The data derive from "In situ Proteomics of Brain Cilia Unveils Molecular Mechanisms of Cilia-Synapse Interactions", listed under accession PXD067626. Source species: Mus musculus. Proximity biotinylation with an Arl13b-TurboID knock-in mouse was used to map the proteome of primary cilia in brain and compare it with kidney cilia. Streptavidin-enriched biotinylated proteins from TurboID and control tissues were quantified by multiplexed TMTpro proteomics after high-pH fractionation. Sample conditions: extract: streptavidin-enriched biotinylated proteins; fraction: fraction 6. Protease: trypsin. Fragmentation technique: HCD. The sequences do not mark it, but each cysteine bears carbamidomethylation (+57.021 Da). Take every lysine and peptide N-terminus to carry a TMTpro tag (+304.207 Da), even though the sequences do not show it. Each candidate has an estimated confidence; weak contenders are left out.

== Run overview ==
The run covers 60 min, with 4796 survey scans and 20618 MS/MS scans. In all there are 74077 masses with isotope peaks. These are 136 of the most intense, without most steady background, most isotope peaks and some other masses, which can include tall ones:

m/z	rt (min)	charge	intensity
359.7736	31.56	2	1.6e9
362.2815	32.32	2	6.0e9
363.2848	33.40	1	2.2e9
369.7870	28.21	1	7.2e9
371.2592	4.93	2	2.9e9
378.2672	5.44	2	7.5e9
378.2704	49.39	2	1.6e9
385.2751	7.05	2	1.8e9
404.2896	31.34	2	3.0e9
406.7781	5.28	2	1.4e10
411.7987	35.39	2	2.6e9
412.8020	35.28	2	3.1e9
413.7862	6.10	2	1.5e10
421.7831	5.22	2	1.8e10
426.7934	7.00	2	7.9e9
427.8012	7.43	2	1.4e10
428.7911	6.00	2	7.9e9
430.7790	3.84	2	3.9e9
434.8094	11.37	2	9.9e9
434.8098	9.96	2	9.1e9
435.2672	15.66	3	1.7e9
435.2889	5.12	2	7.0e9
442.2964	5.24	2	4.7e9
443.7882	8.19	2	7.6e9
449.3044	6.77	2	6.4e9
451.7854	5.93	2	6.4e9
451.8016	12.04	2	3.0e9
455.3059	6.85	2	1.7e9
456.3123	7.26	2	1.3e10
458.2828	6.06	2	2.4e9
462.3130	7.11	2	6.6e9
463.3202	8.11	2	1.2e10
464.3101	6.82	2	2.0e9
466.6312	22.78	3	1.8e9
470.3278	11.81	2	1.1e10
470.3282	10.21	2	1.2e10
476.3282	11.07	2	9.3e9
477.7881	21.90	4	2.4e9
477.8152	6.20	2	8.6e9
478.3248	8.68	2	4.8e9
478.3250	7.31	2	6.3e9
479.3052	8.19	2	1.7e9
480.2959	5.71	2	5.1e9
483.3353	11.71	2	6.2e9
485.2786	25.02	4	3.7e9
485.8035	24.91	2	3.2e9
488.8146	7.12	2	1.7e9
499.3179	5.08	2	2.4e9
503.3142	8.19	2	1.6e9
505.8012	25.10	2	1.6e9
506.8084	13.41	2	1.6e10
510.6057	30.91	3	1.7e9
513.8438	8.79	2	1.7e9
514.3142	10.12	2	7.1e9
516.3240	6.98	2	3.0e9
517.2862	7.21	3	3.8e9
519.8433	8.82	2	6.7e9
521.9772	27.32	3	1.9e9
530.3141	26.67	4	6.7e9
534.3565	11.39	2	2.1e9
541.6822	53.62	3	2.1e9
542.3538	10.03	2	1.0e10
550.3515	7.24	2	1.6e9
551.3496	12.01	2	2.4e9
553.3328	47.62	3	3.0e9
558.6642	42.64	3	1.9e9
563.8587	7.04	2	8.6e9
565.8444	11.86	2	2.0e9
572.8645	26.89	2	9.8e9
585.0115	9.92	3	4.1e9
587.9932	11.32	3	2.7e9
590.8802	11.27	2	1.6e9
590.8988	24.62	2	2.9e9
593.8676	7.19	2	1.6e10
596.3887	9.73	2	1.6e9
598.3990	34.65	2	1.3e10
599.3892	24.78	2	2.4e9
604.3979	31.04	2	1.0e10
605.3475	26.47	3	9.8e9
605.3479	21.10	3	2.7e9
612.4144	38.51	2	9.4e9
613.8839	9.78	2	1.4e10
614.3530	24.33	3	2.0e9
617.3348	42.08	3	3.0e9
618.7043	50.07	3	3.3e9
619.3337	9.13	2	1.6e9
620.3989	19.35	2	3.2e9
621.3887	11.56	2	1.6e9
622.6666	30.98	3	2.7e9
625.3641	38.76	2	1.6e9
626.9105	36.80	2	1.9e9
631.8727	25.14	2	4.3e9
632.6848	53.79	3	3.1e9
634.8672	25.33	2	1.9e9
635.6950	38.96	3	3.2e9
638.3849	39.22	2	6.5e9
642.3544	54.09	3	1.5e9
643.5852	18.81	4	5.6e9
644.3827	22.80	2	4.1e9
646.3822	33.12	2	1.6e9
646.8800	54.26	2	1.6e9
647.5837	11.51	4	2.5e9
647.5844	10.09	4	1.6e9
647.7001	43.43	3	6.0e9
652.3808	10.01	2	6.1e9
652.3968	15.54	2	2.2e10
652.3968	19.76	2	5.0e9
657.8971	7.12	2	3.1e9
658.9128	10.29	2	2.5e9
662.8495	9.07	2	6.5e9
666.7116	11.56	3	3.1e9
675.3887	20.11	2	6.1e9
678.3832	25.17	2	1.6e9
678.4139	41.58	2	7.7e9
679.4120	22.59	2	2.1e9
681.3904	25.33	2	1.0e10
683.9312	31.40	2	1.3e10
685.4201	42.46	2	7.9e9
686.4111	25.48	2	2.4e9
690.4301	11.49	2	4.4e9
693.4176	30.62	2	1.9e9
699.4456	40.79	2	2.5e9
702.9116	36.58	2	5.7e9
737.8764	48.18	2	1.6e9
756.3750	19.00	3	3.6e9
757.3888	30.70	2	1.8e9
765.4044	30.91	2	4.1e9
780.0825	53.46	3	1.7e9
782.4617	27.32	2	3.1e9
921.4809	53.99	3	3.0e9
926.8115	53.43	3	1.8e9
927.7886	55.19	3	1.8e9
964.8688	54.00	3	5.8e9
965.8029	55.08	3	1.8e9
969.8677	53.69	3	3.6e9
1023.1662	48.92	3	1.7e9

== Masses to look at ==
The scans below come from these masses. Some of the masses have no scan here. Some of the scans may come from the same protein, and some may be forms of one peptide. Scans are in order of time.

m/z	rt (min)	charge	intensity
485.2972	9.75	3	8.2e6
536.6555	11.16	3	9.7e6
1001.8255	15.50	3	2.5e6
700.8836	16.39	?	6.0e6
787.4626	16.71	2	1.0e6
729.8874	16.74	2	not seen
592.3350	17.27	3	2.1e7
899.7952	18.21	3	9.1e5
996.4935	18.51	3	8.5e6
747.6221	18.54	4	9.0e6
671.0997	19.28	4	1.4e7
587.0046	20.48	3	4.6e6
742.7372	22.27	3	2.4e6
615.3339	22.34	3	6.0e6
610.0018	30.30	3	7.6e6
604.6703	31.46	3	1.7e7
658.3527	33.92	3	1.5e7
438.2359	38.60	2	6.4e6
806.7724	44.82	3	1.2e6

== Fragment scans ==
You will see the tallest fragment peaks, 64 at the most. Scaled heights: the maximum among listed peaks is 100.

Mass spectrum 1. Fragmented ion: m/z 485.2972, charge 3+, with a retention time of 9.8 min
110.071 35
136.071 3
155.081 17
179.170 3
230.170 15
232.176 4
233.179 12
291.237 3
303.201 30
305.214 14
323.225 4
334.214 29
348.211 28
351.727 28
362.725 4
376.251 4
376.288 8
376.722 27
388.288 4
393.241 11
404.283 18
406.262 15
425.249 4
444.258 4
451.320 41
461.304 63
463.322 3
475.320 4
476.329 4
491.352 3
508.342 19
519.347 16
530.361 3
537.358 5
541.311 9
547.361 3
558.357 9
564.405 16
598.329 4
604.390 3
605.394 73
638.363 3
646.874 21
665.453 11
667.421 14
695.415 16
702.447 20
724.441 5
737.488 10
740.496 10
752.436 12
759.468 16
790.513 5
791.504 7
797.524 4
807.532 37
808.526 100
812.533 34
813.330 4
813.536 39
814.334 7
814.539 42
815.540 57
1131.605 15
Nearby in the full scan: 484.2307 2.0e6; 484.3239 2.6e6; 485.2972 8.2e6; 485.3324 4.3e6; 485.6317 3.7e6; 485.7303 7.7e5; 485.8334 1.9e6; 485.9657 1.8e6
Assignment: VGPHGPPGK
Estimated probability: 0.99
Protein: Collagen alpha-1(III) chain (Col3a1, P08121)
Assigned peaks:
110.071 H immonium
155.081 int(GP)
303.201 y3++
305.214 intact tag
348.211 b4++
351.727 y4++
376.288 a1
376.722 b5++
404.283 b1
425.249 b6++
451.320 y1
461.304 b2
508.342 y2
530.361 a3
558.357 b3
605.394 y3
667.421 a4
695.415 b4
702.447 y4
724.441 a5
752.436 b5
759.468 y5

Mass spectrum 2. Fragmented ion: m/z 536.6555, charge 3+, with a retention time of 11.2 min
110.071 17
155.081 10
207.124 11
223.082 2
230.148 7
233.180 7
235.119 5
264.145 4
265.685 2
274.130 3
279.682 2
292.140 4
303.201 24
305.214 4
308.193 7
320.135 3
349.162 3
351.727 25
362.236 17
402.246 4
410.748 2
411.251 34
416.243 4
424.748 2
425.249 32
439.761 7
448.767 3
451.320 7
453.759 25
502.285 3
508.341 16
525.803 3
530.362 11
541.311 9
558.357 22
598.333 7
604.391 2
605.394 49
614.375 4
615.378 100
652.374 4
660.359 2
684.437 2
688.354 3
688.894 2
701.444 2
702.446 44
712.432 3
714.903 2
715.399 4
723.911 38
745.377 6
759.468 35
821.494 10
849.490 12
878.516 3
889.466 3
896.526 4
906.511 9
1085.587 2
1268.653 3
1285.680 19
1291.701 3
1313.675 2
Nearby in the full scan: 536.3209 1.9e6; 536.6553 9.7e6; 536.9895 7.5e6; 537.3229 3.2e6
Relative to scan 1, this peptide measures about 154.07 Da heavier. The peaks in common include that scan's y1, y2, y3, y3++, y4, y4++ and y5. Shifted by that mass, divided by the ion's charge: scan 1's b1 to 558.357 (b3 here), b2 to 615.378 (b4 here), b3 to 712.432 (b5 here), b4 to 849.490 (b6 here), b4++ to 425.249 (b6++ here).
Assignment: GPVGPHGPPGK
Estimated probability: 0.99
Protein: Collagen alpha-1(III) chain (Col3a1, P08121)
Assigned peaks:
110.071 H immonium
155.081 int(GP)
207.124 int(PH-CO)
235.119 int(PH)
292.140 int(GPH)
303.201 y3++
305.214 intact tag
349.162 int(GPHG)
351.727 y4++
362.236 b1
416.243 b6-H2O++
425.249 b6++
448.767 y6++
451.320 y1
453.759 b7++
502.285 b8++
508.341 y2
525.803 y8++
530.362 a3
558.357 b3
605.394 y3
615.378 b4
684.437 y4-H2O
702.446 y4
712.432 b5
759.468 y5
821.494 a6
849.490 b6
878.516 a7
896.526 y6
906.511 b7

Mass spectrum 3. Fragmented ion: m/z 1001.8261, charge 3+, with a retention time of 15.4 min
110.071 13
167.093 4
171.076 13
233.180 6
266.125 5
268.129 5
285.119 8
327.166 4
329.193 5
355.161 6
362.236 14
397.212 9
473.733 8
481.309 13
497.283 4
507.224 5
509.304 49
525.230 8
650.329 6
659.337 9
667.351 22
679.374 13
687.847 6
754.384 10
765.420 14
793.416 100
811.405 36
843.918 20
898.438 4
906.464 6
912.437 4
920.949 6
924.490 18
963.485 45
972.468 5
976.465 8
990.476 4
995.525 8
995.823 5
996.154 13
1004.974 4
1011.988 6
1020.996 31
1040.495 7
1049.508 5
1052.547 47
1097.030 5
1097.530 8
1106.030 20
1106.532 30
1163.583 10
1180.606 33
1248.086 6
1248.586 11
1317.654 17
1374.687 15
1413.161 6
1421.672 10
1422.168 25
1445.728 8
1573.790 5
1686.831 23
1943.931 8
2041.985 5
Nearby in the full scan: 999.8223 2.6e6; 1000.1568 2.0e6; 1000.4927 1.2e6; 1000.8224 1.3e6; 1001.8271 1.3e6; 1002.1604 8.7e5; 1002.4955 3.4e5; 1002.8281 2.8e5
Assignment: GFP(ox)GNP(ox)GPP(ox)GSP(ox)GAAGHQGAIGSP(ox)GPAGPR
Estimated probability: 0.70
Protein: Collagen alpha-1(III) chain (Col3a1, P08121), if the peptide is right
Assigned peaks:
110.071 H immonium
171.076 int(P(ox)G)
266.125 int(HQ)
268.129 int(P(ox)GP)
285.119 int(P(ox)GN)
329.193 y3
355.161 int(PP(ox)GS)
362.236 b1
481.309 a2
497.283 y5
509.304 b2
525.230 int(P(ox)GPP(ox)GS)
650.329 y7-NH3
659.337 y14++
667.351 y7
679.374 b4
687.847 y15++
754.384 y8
765.420 a5
793.416 b5
811.405 y9
843.918 y19++
906.464 b6
912.437 b17++
924.490 y10
963.485 b7
972.468 y22++
976.465 b18++
995.525 y11
995.823 prec-H2O+++
996.154 prec-NH3+++
1004.974 b19++
1011.988 y23-H2O++
1020.996 y23++
1040.495 b20++
1049.508 y24++
1052.547 y12
1097.030 b21++
1097.530 b21++ isotope
1106.030 y25++
1106.532 y25++ isotope
1163.583 y13-NH3
1180.606 y13
1248.086 y28++
1248.586 y28++ isotope
1374.687 y15
1445.728 y16
1573.790 y18
1943.931 y22

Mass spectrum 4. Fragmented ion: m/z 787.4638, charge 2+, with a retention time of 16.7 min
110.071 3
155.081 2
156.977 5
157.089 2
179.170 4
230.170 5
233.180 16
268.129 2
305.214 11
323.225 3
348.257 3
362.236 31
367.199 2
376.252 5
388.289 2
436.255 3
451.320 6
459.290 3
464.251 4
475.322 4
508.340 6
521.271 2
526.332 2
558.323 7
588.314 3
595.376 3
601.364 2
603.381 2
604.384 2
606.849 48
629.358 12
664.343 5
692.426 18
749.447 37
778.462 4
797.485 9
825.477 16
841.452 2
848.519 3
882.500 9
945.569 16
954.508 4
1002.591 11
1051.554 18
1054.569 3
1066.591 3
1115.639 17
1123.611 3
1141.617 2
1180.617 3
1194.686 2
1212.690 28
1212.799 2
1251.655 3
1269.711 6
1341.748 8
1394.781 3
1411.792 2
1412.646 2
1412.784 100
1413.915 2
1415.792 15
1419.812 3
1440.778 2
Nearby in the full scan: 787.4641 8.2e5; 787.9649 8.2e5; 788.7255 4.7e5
Assignment: GPP(ox)GPVGPSGK
Estimated probability: 0.90
Protein: Collagen alpha-1(III) chain (Col3a1, P08121) (or a close relative)
Assigned peaks:
155.081 int(GP)
268.129 int(PP(ox)G)
305.214 intact tag
362.236 b1
367.199 int(P(ox)GPV)
451.320 y1
459.290 b2
464.251 int(PP(ox)GPV)
508.340 y2
521.271 int(PP(ox)GPVG)
558.323 y9++
595.376 y3
601.364 a4
606.849 y10++
629.358 b4
692.426 y4
749.447 y5
778.462 prec-H2O++
797.485 a6
825.477 b6
848.519 y6
882.500 b7
945.569 y7
1002.591 y8
1066.591 b9
1115.639 y9
1123.611 b10
1194.686 y10-H2O
1212.690 y10

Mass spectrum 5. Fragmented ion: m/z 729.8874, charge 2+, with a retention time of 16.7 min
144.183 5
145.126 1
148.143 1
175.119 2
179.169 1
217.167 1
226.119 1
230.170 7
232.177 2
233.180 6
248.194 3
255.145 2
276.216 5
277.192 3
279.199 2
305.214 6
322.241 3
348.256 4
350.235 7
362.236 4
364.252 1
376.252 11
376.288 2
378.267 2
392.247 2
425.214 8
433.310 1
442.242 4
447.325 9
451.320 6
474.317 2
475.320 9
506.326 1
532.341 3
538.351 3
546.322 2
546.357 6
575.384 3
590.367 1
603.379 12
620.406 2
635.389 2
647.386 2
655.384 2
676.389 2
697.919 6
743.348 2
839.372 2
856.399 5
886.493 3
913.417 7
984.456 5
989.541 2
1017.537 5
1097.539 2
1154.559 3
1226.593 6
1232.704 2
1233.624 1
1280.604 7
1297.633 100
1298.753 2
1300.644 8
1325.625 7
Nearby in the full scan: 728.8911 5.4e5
Assignment: GLAGP(ox)P(ox)GMP(ox)GPR
Estimated probability: 0.70
Protein: Collagen alpha-1(III) chain (Col3a1, P08121), if the peptide is right
Assigned peaks:
175.119 y1
255.145 y2-NH3
305.214 intact tag
362.236 b1
425.214 y4-NH3
442.242 y4
447.325 a2
475.320 b2
546.357 b3
575.384 a4
603.379 b4
743.348 y7
839.372 y8-NH3
856.399 y8
886.493 b7
913.417 y9
984.456 y10
989.541 a8
1017.537 b8
1097.539 y11

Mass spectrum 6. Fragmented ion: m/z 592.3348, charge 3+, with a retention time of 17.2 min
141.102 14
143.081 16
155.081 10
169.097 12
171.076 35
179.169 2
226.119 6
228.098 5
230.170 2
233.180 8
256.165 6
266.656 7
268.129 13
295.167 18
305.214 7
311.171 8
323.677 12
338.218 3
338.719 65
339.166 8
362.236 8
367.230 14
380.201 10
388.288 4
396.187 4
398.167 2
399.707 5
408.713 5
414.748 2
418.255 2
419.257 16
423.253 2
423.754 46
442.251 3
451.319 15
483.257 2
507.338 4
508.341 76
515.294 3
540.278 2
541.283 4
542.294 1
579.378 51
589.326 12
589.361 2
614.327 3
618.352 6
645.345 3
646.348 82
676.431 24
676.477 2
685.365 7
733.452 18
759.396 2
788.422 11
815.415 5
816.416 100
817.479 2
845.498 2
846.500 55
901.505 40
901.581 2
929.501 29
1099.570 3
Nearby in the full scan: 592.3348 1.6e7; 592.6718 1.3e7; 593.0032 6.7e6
Assignment: GGP(ox)GGP(ox)GLP(ox)GPAGK
Estimated probability: 0.75
Protein: Collagen alpha-1(III) chain (Col3a1, P08121), if the peptide is right
Assigned peaks:
141.102 int(PA-CO)
143.081 int(GP(ox)-CO)
155.081 int(GP)
169.097 int(PA)
171.076 int(GP(ox))
226.119 int(GPA)
228.098 int(GP(ox)G)
268.129 int(P(ox)GP)
305.214 intact tag
338.719 y4++
339.166 int(P(ox)GPA)
362.236 b1
367.230 y5++
396.187 int(P(ox)GPAG)
398.167 int(P(ox)GGP(ox)G)
419.257 b2
423.754 y6++
451.319 y1
508.341 y2
579.378 y3
589.326 b4
618.352 a5
646.348 b5
676.431 y4
733.452 y5
759.396 b6
788.422 a7
816.416 b7
846.500 y6
901.505 a8
929.501 b8
1099.570 b10

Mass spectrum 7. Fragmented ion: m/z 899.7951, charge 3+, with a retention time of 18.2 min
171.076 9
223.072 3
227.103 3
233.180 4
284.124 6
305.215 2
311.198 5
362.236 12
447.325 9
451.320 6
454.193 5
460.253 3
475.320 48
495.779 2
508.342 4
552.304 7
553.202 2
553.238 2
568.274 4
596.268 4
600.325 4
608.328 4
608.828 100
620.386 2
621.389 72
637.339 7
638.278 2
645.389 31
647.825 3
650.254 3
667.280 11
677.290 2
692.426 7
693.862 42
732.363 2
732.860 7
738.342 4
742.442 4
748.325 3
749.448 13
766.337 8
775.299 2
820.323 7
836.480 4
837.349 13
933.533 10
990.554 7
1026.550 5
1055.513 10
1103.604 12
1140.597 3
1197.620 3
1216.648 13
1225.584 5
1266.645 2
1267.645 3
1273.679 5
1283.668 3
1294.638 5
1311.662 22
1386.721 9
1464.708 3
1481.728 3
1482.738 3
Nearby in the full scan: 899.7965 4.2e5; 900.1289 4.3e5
Assignment: GLP(ox)GPP(ox)GNNGNP(ox)GP(ox)P(ox)GPSGAP(ox)GK
Estimated probability: 0.75
Protein: Collagen alpha-1(III) chain (Col3a1, P08121), if the peptide is right
Assigned peaks:
171.076 int(P(ox)G)
227.103 int(P(ox)P(ox))
284.124 int(P(ox)GP(ox))
305.215 intact tag
311.198 y3++
362.236 b1
447.325 a2
451.320 y1
454.193 int(P(ox)GP(ox)P(ox)G)
475.320 b2
495.779 y8++
508.342 y2
552.304 y9++
553.238 int(PP(ox)GNNG)
608.828 y10++
621.389 y3
637.339 y11++
645.389 b4
692.426 y4
693.862 y12++
742.442 b5
749.448 y5
836.480 y6
933.533 y7
990.554 y8
1026.550 b8
1055.513 y20++
1103.604 y9
1140.597 b9
1197.620 b10
1216.648 y10
1273.679 y11
1283.668 a11
1294.638 b11-NH3
1311.662 b11
1386.721 y12
1464.708 b13-NH3
1481.728 b13
1482.738 y13-H2O

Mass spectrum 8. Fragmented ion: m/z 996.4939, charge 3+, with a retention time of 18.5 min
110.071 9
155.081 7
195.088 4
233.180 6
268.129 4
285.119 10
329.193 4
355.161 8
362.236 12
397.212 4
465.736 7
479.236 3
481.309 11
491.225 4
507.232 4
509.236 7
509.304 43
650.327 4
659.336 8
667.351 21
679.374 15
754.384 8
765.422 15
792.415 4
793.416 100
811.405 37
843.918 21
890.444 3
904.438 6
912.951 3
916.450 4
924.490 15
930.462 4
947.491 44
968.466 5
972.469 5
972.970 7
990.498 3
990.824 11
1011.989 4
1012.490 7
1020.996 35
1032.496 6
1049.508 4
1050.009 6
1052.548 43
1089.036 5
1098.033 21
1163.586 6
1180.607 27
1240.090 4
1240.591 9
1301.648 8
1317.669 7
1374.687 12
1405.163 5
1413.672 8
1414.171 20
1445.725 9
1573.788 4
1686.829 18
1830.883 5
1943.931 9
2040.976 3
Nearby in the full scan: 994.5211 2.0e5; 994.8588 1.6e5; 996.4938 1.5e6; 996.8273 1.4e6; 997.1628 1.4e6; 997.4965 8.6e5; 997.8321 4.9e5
Assignment: GFP(ox)GNPGPP(ox)GSP(ox)GAAGHQGAIGSP(ox)GPAGPR
Estimated probability: 0.70
Protein: Collagen alpha-1(III) chain (Col3a1, P08121), if the peptide is right
Assigned peaks:
110.071 H immonium
155.081 int(PG)
195.088 int(GH)
268.129 int(GPP(ox))
285.119 int(P(ox)GN)
329.193 y3
355.161 int(PP(ox)GS)
362.236 b1
481.309 a2
507.232 int(P(ox)GAAGH)
509.236 int(PGPP(ox)GS)
509.304 b2
650.327 y7-NH3
659.336 y14++
667.351 y7
679.374 b4
754.384 y8
765.422 a5
793.416 b5
811.405 y9
843.918 y19++
904.438 b17++
924.490 y10
930.462 b7-NH3
947.491 b7
968.466 b18++
972.469 y22++
972.970 y22++ isotope
990.498 prec-H2O+++
990.824 prec-NH3+++
1011.989 y23-H2O++
1012.490 y23-NH3++
1020.996 y23++
1032.496 b20++
1049.508 y24++
1050.009 y24++ isotope
1052.548 y12
1089.036 b21++
1098.033 y25++
1163.586 y13-NH3
1180.607 y13
1240.090 y28++
1240.591 y28++ isotope
1301.648 b11
1317.669 y14
1374.687 y15
1445.725 y16
1573.788 y18
1686.829 y19
1830.883 y21
1943.931 y22
2040.976 y23

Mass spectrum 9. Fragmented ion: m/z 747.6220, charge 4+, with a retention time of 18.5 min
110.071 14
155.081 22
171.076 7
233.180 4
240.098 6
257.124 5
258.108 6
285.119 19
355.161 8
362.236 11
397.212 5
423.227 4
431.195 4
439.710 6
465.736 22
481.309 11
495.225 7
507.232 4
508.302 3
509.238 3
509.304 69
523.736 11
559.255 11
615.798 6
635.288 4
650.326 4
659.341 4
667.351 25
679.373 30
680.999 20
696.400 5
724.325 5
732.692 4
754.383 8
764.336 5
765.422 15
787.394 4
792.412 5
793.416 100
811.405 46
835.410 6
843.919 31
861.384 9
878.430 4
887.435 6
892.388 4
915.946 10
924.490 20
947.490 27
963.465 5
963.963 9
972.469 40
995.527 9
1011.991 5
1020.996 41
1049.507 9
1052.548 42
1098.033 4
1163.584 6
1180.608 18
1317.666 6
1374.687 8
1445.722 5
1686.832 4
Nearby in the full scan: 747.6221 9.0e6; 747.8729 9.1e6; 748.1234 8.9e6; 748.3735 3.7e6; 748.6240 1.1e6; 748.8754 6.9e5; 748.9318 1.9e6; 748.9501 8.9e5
Assignment: GFP(ox)GNPGPP(ox)GSP(ox)GAAGHQGAIGSP(ox)GPAGPR
Estimated probability: 0.65
Protein: Collagen alpha-1(III) chain (Col3a1, P08121), if the peptide is right
Assigned peaks:
110.071 H immonium
155.081 int(PG)
171.076 int(P(ox)G)
240.098 int(P(ox)GS-H2O)
257.124 int(QGA)
258.108 int(P(ox)GS)
285.119 int(P(ox)GN)
355.161 int(PP(ox)GS)
362.236 b1
481.309 a2
507.232 int(P(ox)GAAGH)
509.238 int(PGPP(ox)GS)
509.304 b2
650.326 y7-NH3
659.341 y14++
667.351 y7
679.373 b4
680.999 y23+++
754.383 y8
765.422 a5
787.394 y18++
793.416 b5
811.405 y9
835.410 y19-NH3++
843.919 y19++
878.430 y20-H2O++
887.435 y20++
915.946 y21++
924.490 y10
947.490 b7
963.465 y22-H2O++
963.963 y22-NH3++
972.469 y22++
995.527 y11
1011.991 y23-H2O++
1020.996 y23++
1049.507 y24++
1052.548 y12
1098.033 y25++
1163.584 y13-NH3
1180.608 y13
1317.666 y14
1374.687 y15
1445.722 y16
1686.832 y19

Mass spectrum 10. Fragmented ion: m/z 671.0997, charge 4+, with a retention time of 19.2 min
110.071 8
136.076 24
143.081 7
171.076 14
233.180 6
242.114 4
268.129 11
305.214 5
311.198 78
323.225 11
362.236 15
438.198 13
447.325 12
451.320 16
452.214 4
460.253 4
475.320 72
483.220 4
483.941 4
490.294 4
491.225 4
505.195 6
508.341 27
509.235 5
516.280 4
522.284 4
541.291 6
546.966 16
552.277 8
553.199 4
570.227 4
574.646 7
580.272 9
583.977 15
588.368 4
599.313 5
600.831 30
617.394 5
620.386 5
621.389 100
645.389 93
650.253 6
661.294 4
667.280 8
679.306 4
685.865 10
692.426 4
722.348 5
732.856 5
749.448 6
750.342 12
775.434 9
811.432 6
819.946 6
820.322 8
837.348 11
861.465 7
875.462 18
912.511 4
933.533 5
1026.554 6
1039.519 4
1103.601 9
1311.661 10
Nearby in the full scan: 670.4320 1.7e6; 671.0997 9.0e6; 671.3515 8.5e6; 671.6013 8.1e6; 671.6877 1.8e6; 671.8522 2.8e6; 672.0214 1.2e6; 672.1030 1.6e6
Assignment: GLP(ox)GPP(ox)GNNGNP(ox)GPP(ox)GPSGAP(ox)GK
Estimated probability: 0.70
Protein: Collagen alpha-1(III) chain (Col3a1, P08121), if the peptide is right
Assigned peaks:
143.081 int(P(ox)G-CO)
171.076 int(P(ox)G)
242.114 int(GPS)
268.129 int(P(ox)GP)
305.214 intact tag
311.198 y3++
362.236 b1
438.198 int(P(ox)GPP(ox)G)
447.325 a2
451.320 y1
452.214 int(PP(ox)GPS)
475.320 b2
483.220 int(P(ox)GPSGA)
508.341 y2
509.235 int(PP(ox)GPSG)
570.227 int(P(ox)GNNGN)
588.368 b3
600.831 y10++
617.394 a4
621.389 y3
645.389 b4
685.865 y12++
692.426 y4
749.448 y5
912.511 b7
933.533 y7
1026.554 b8
1103.601 y9
1311.661 b11

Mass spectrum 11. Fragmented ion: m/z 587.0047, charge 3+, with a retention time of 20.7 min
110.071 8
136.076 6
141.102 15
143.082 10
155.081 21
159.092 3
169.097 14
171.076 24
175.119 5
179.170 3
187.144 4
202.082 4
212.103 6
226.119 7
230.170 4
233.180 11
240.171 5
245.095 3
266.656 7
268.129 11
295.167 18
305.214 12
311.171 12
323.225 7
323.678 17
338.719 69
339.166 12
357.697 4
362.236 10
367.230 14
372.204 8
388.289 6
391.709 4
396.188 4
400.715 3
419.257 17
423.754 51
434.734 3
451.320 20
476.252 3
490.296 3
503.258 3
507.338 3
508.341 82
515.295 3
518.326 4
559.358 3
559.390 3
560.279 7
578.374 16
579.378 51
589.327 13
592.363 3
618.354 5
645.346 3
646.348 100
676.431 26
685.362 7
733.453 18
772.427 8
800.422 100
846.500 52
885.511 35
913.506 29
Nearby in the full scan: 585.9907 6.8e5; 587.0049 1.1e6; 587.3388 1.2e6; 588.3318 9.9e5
Assignment: GGP(ox)GGPGLP(ox)GPAGK
Estimated probability: 0.75
Protein: Collagen alpha-1(III) chain (Col3a1, P08121), if the peptide is right
Assigned peaks:
141.102 int(PA-CO)
143.082 int(GP(ox)-CO)
155.081 int(GP)
169.097 int(PA)
171.076 int(GP(ox))
212.103 int(GGP)
226.119 int(GPA)
268.129 int(P(ox)GP)
305.214 intact tag
338.719 y4++
339.166 int(P(ox)GPA)
362.236 b1
367.230 y5++
396.188 int(P(ox)GPAG)
419.257 b2
423.754 y6++
451.320 y1
508.341 y2
579.378 y3
589.327 b4
618.354 a5
646.348 b5
676.431 y4
733.453 y5
772.427 a7
800.422 b7
846.500 y6
885.511 a8
913.506 b8

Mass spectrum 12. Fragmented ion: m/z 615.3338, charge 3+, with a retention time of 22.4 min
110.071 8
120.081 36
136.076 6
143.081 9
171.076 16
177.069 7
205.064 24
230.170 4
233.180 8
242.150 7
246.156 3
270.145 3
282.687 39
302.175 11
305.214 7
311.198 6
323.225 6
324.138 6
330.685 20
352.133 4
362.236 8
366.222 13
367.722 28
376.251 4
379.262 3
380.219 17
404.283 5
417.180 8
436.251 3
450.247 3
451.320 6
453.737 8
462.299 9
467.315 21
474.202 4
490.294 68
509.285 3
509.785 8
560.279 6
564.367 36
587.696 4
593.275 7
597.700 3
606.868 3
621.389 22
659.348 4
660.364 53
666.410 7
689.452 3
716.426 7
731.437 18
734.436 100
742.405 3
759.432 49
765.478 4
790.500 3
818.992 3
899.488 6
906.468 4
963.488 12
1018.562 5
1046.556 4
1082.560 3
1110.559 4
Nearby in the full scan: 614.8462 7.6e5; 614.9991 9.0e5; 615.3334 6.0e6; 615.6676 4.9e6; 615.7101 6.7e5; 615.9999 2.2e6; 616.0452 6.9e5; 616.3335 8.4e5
Assignment: GQP(ox)GVM(ox)GFP(ox)GP(ox)K
Estimated probability: 0.75
Protein: Collagen alpha-1(III) chain (Col3a1, P08121) (or a close relative), if the peptide is right
Assigned peaks:
120.081 F immonium
143.081 int(P(ox)G-CO)
171.076 int(P(ox)G)
177.069 int(M(ox)G-CO)
205.064 int(M(ox)G)
270.145 int(P(ox)GV)
282.687 y2++
305.214 intact tag
311.198 y3++
352.133 int(M(ox)GF)
362.236 b1
367.722 y4++
417.180 int(P(ox)GVM(ox))
451.320 y1
462.299 a2
474.202 int(P(ox)GVM(ox)G)
490.294 b2
564.367 y2
621.389 y3
660.364 b4
716.426 y4-H2O
731.437 a5
734.436 y4
742.405 b5-NH3
759.432 b5
899.488 b7-CH4SO
906.468 b6
963.488 b7
1046.556 b8-CH4SO
1082.560 a8
1110.559 b8

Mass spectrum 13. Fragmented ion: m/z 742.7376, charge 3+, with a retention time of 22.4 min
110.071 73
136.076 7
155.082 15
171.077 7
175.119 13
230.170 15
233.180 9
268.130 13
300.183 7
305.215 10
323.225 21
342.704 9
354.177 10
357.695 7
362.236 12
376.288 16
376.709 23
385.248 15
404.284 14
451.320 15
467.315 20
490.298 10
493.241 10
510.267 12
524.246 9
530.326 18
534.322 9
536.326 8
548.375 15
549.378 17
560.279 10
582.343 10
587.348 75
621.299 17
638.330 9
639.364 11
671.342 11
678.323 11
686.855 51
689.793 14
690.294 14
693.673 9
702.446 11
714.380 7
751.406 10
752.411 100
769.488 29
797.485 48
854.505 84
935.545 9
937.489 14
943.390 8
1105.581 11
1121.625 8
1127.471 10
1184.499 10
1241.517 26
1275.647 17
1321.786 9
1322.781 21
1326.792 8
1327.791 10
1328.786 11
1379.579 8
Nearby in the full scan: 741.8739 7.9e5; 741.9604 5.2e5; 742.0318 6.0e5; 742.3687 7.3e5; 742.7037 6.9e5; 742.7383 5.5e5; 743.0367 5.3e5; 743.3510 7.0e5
Assignment: unknown

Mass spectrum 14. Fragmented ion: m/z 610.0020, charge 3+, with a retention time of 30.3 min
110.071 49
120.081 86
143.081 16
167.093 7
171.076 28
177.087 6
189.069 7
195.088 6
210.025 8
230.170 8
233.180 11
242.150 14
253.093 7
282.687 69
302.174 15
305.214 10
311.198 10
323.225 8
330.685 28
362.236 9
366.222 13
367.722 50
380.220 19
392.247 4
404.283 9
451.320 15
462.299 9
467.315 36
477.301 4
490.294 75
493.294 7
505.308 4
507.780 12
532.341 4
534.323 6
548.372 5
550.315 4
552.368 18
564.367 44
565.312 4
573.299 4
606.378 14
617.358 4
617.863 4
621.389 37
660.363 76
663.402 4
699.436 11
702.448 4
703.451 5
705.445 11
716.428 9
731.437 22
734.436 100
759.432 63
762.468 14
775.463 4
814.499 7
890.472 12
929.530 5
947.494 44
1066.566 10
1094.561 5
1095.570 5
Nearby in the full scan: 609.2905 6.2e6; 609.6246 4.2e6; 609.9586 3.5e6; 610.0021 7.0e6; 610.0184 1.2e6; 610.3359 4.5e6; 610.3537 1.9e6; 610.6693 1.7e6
Assignment: GQP(ox)GVMGFP(ox)GP(ox)K
Estimated probability: 0.75
Protein: Collagen alpha-1(III) chain (Col3a1, P08121) (or a close relative), if the peptide is right
Assigned peaks:
120.081 F immonium
143.081 int(P(ox)G-CO)
171.076 int(P(ox)G)
189.069 int(MG)
282.687 y2++
305.214 intact tag
311.198 y3++
362.236 b1
367.722 y4++
451.320 y1
462.299 a2
490.294 b2
564.367 y2
621.389 y3
660.363 b4
716.428 y4-H2O
731.437 a5
734.436 y4
759.432 b5
890.472 b6
947.494 b7
1066.566 a8
1094.561 b8
1095.570 b8 isotope

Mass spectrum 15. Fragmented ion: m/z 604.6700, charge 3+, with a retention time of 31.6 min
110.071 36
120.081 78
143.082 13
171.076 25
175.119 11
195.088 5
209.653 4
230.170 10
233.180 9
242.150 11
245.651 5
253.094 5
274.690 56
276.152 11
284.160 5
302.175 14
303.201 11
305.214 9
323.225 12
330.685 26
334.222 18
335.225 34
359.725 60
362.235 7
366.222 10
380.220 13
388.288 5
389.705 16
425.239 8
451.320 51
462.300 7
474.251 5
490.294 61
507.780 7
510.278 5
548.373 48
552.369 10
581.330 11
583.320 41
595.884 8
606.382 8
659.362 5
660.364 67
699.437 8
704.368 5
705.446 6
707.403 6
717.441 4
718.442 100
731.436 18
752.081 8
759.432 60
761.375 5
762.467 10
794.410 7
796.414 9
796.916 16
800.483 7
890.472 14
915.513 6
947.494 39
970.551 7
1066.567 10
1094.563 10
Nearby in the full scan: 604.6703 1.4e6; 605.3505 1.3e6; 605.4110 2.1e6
Assignment: GQP(ox)GVMGFP(ox)GPK
Estimated probability: 0.75
Protein: Collagen alpha-1(III) chain (Col3a1, P08121) (or a close relative), if the peptide is right
Assigned peaks:
120.081 F immonium
143.082 int(P(ox)G-CO)
171.076 int(P(ox)G)
274.690 y2++
303.201 y3++
305.214 intact tag
359.725 y4++
362.235 b1
451.320 y1
462.300 a2
490.294 b2
548.373 y2
660.364 b4
718.442 y4
731.436 a5
759.432 b5
890.472 b6
947.494 b7
1066.567 a8
1094.563 b8

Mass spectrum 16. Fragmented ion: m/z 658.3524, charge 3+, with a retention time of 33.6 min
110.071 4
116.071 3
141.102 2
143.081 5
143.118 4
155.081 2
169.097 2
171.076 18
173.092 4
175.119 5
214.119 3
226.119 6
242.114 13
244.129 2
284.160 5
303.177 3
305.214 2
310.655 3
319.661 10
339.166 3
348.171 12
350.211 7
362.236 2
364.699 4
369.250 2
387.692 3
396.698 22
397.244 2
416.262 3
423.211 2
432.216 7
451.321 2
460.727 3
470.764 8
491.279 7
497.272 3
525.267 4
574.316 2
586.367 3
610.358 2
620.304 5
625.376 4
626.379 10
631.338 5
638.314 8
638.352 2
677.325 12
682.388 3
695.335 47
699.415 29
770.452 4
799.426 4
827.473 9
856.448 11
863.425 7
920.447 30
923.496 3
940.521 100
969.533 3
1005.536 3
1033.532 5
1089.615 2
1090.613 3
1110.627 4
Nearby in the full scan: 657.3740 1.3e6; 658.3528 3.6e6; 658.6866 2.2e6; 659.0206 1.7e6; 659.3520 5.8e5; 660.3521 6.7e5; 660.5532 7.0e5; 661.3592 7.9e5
Assignment: GEM(ox)GPAGIP(ox)GAP(ox)GLIGAR
Estimated probability: 0.90
Protein: Collagen alpha-1(III) chain (Col3a1, P08121)
Assigned peaks:
141.102 int(PA-CO)
143.081 int(P(ox)G-CO)
155.081 int(GP)
169.097 int(PA)
171.076 int(P(ox)G)
175.119 y1
226.119 int(GPA)
242.114 int(P(ox)GA)
284.160 int(GIP(ox))
303.177 y3
305.214 intact tag
350.211 y7++
362.236 b1
397.244 int(P(ox)GLI)
416.262 y4
470.764 y10++
491.279 b2
525.267 int(P(ox)GAP(ox)GL)
574.316 b3-CH4SO
586.367 y6
620.304 b3-H2O
631.338 b4-CH4SO
638.314 b3
677.325 b4-H2O
682.388 y7-NH3
695.335 b4
699.415 y7
770.452 y8
799.426 b6-CH4SO
827.473 y9
856.448 b7-CH4SO
863.425 b6
920.447 b7
923.496 y10-NH3
940.521 y10
969.533 b8-CH4SO
1005.536 a8
1033.532 b8
1110.627 y12

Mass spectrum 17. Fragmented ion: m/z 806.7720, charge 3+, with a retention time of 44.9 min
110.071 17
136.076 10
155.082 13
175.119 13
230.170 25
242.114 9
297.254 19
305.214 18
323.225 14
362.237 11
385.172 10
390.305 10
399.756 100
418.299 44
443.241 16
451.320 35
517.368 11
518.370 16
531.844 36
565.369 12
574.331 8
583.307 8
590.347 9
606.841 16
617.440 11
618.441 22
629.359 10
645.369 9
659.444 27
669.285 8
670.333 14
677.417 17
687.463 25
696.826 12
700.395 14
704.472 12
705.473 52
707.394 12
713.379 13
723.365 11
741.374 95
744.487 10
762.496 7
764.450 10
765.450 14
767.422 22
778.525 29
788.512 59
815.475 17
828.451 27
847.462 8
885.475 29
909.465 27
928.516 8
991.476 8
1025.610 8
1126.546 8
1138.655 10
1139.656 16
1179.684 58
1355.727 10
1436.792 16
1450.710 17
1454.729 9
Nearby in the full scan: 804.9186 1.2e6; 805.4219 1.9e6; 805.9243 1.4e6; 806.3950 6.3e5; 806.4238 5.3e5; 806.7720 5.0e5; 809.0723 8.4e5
Assignment: GPP(ox)GAQGPP(ox)GSPGPLGIAGLTGAR
Estimated probability: 0.70
Protein: Collagen alpha-1(III) chain (Col3a1, P08121), if the peptide is right
Assigned peaks:
175.119 y1
305.214 intact tag
362.237 b1
574.331 y6
590.347 y13++
629.359 b4
645.369 y7
700.395 b5
767.422 y17++
815.475 y9
828.451 b6
885.475 b7
1025.610 y11
1179.684 y13
1436.792 y16

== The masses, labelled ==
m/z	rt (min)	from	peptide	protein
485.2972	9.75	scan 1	VGPHGPPGK	Col3a1
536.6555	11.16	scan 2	GPVGPHGPPGK	Col3a1
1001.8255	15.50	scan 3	GFP(ox)GNP(ox)GPP(ox)GSP(ox)GAAGHQGAIGSP(ox)GPAGPR (uncertain)	Col3a1, if the peptide is right
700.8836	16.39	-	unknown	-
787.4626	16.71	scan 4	GPP(ox)GPVGPSGK	Col3a1 (or a close relative)
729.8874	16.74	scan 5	GLAGP(ox)P(ox)GMP(ox)GPR (uncertain)	Col3a1, if the peptide is right
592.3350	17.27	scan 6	GGP(ox)GGP(ox)GLP(ox)GPAGK (uncertain)	Col3a1, if the peptide is right
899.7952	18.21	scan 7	GLP(ox)GPP(ox)GNNGNP(ox)GP(ox)P(ox)GPSGAP(ox)GK (uncertain)	Col3a1, if the peptide is right
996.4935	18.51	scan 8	GFP(ox)GNPGPP(ox)GSP(ox)GAAGHQGAIGSP(ox)GPAGPR (uncertain)	Col3a1, if the peptide is right
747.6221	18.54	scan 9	GFP(ox)GNPGPP(ox)GSP(ox)GAAGHQGAIGSP(ox)GPAGPR (uncertain)	Col3a1, if the peptide is right
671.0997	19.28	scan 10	GLP(ox)GPP(ox)GNNGNP(ox)GPP(ox)GPSGAP(ox)GK (uncertain)	Col3a1, if the peptide is right
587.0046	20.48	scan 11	GGP(ox)GGPGLP(ox)GPAGK (uncertain)	Col3a1, if the peptide is right
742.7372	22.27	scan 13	unknown	-
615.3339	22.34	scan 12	GQP(ox)GVM(ox)GFP(ox)GP(ox)K (uncertain)	Col3a1 (or a close relative), if the peptide is right
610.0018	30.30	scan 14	GQP(ox)GVMGFP(ox)GP(ox)K (uncertain)	Col3a1 (or a close relative), if the peptide is right
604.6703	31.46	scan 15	GQP(ox)GVMGFP(ox)GPK (uncertain)	Col3a1 (or a close relative), if the peptide is right
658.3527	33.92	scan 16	GEM(ox)GPAGIP(ox)GAP(ox)GLIGAR	Col3a1
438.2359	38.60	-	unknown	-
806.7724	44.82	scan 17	GPP(ox)GAQGPP(ox)GSPGPLGIAGLTGAR (uncertain)	Col3a1, if the peptide is right

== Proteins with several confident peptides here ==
- Scans 1, 2, 4 and 16: 4 peptides of Collagen alpha-1(III) chain (Col3a1, P08121). These scans cover residues 395-412, 1049-1059 and 1139-1149 of its 1464 residues. 1 of the peptides could also come from a close relative. Scans 3, 5, 6, 7, 8, 9, 10, 11, 12, 14, 15 and 17 may belong here too.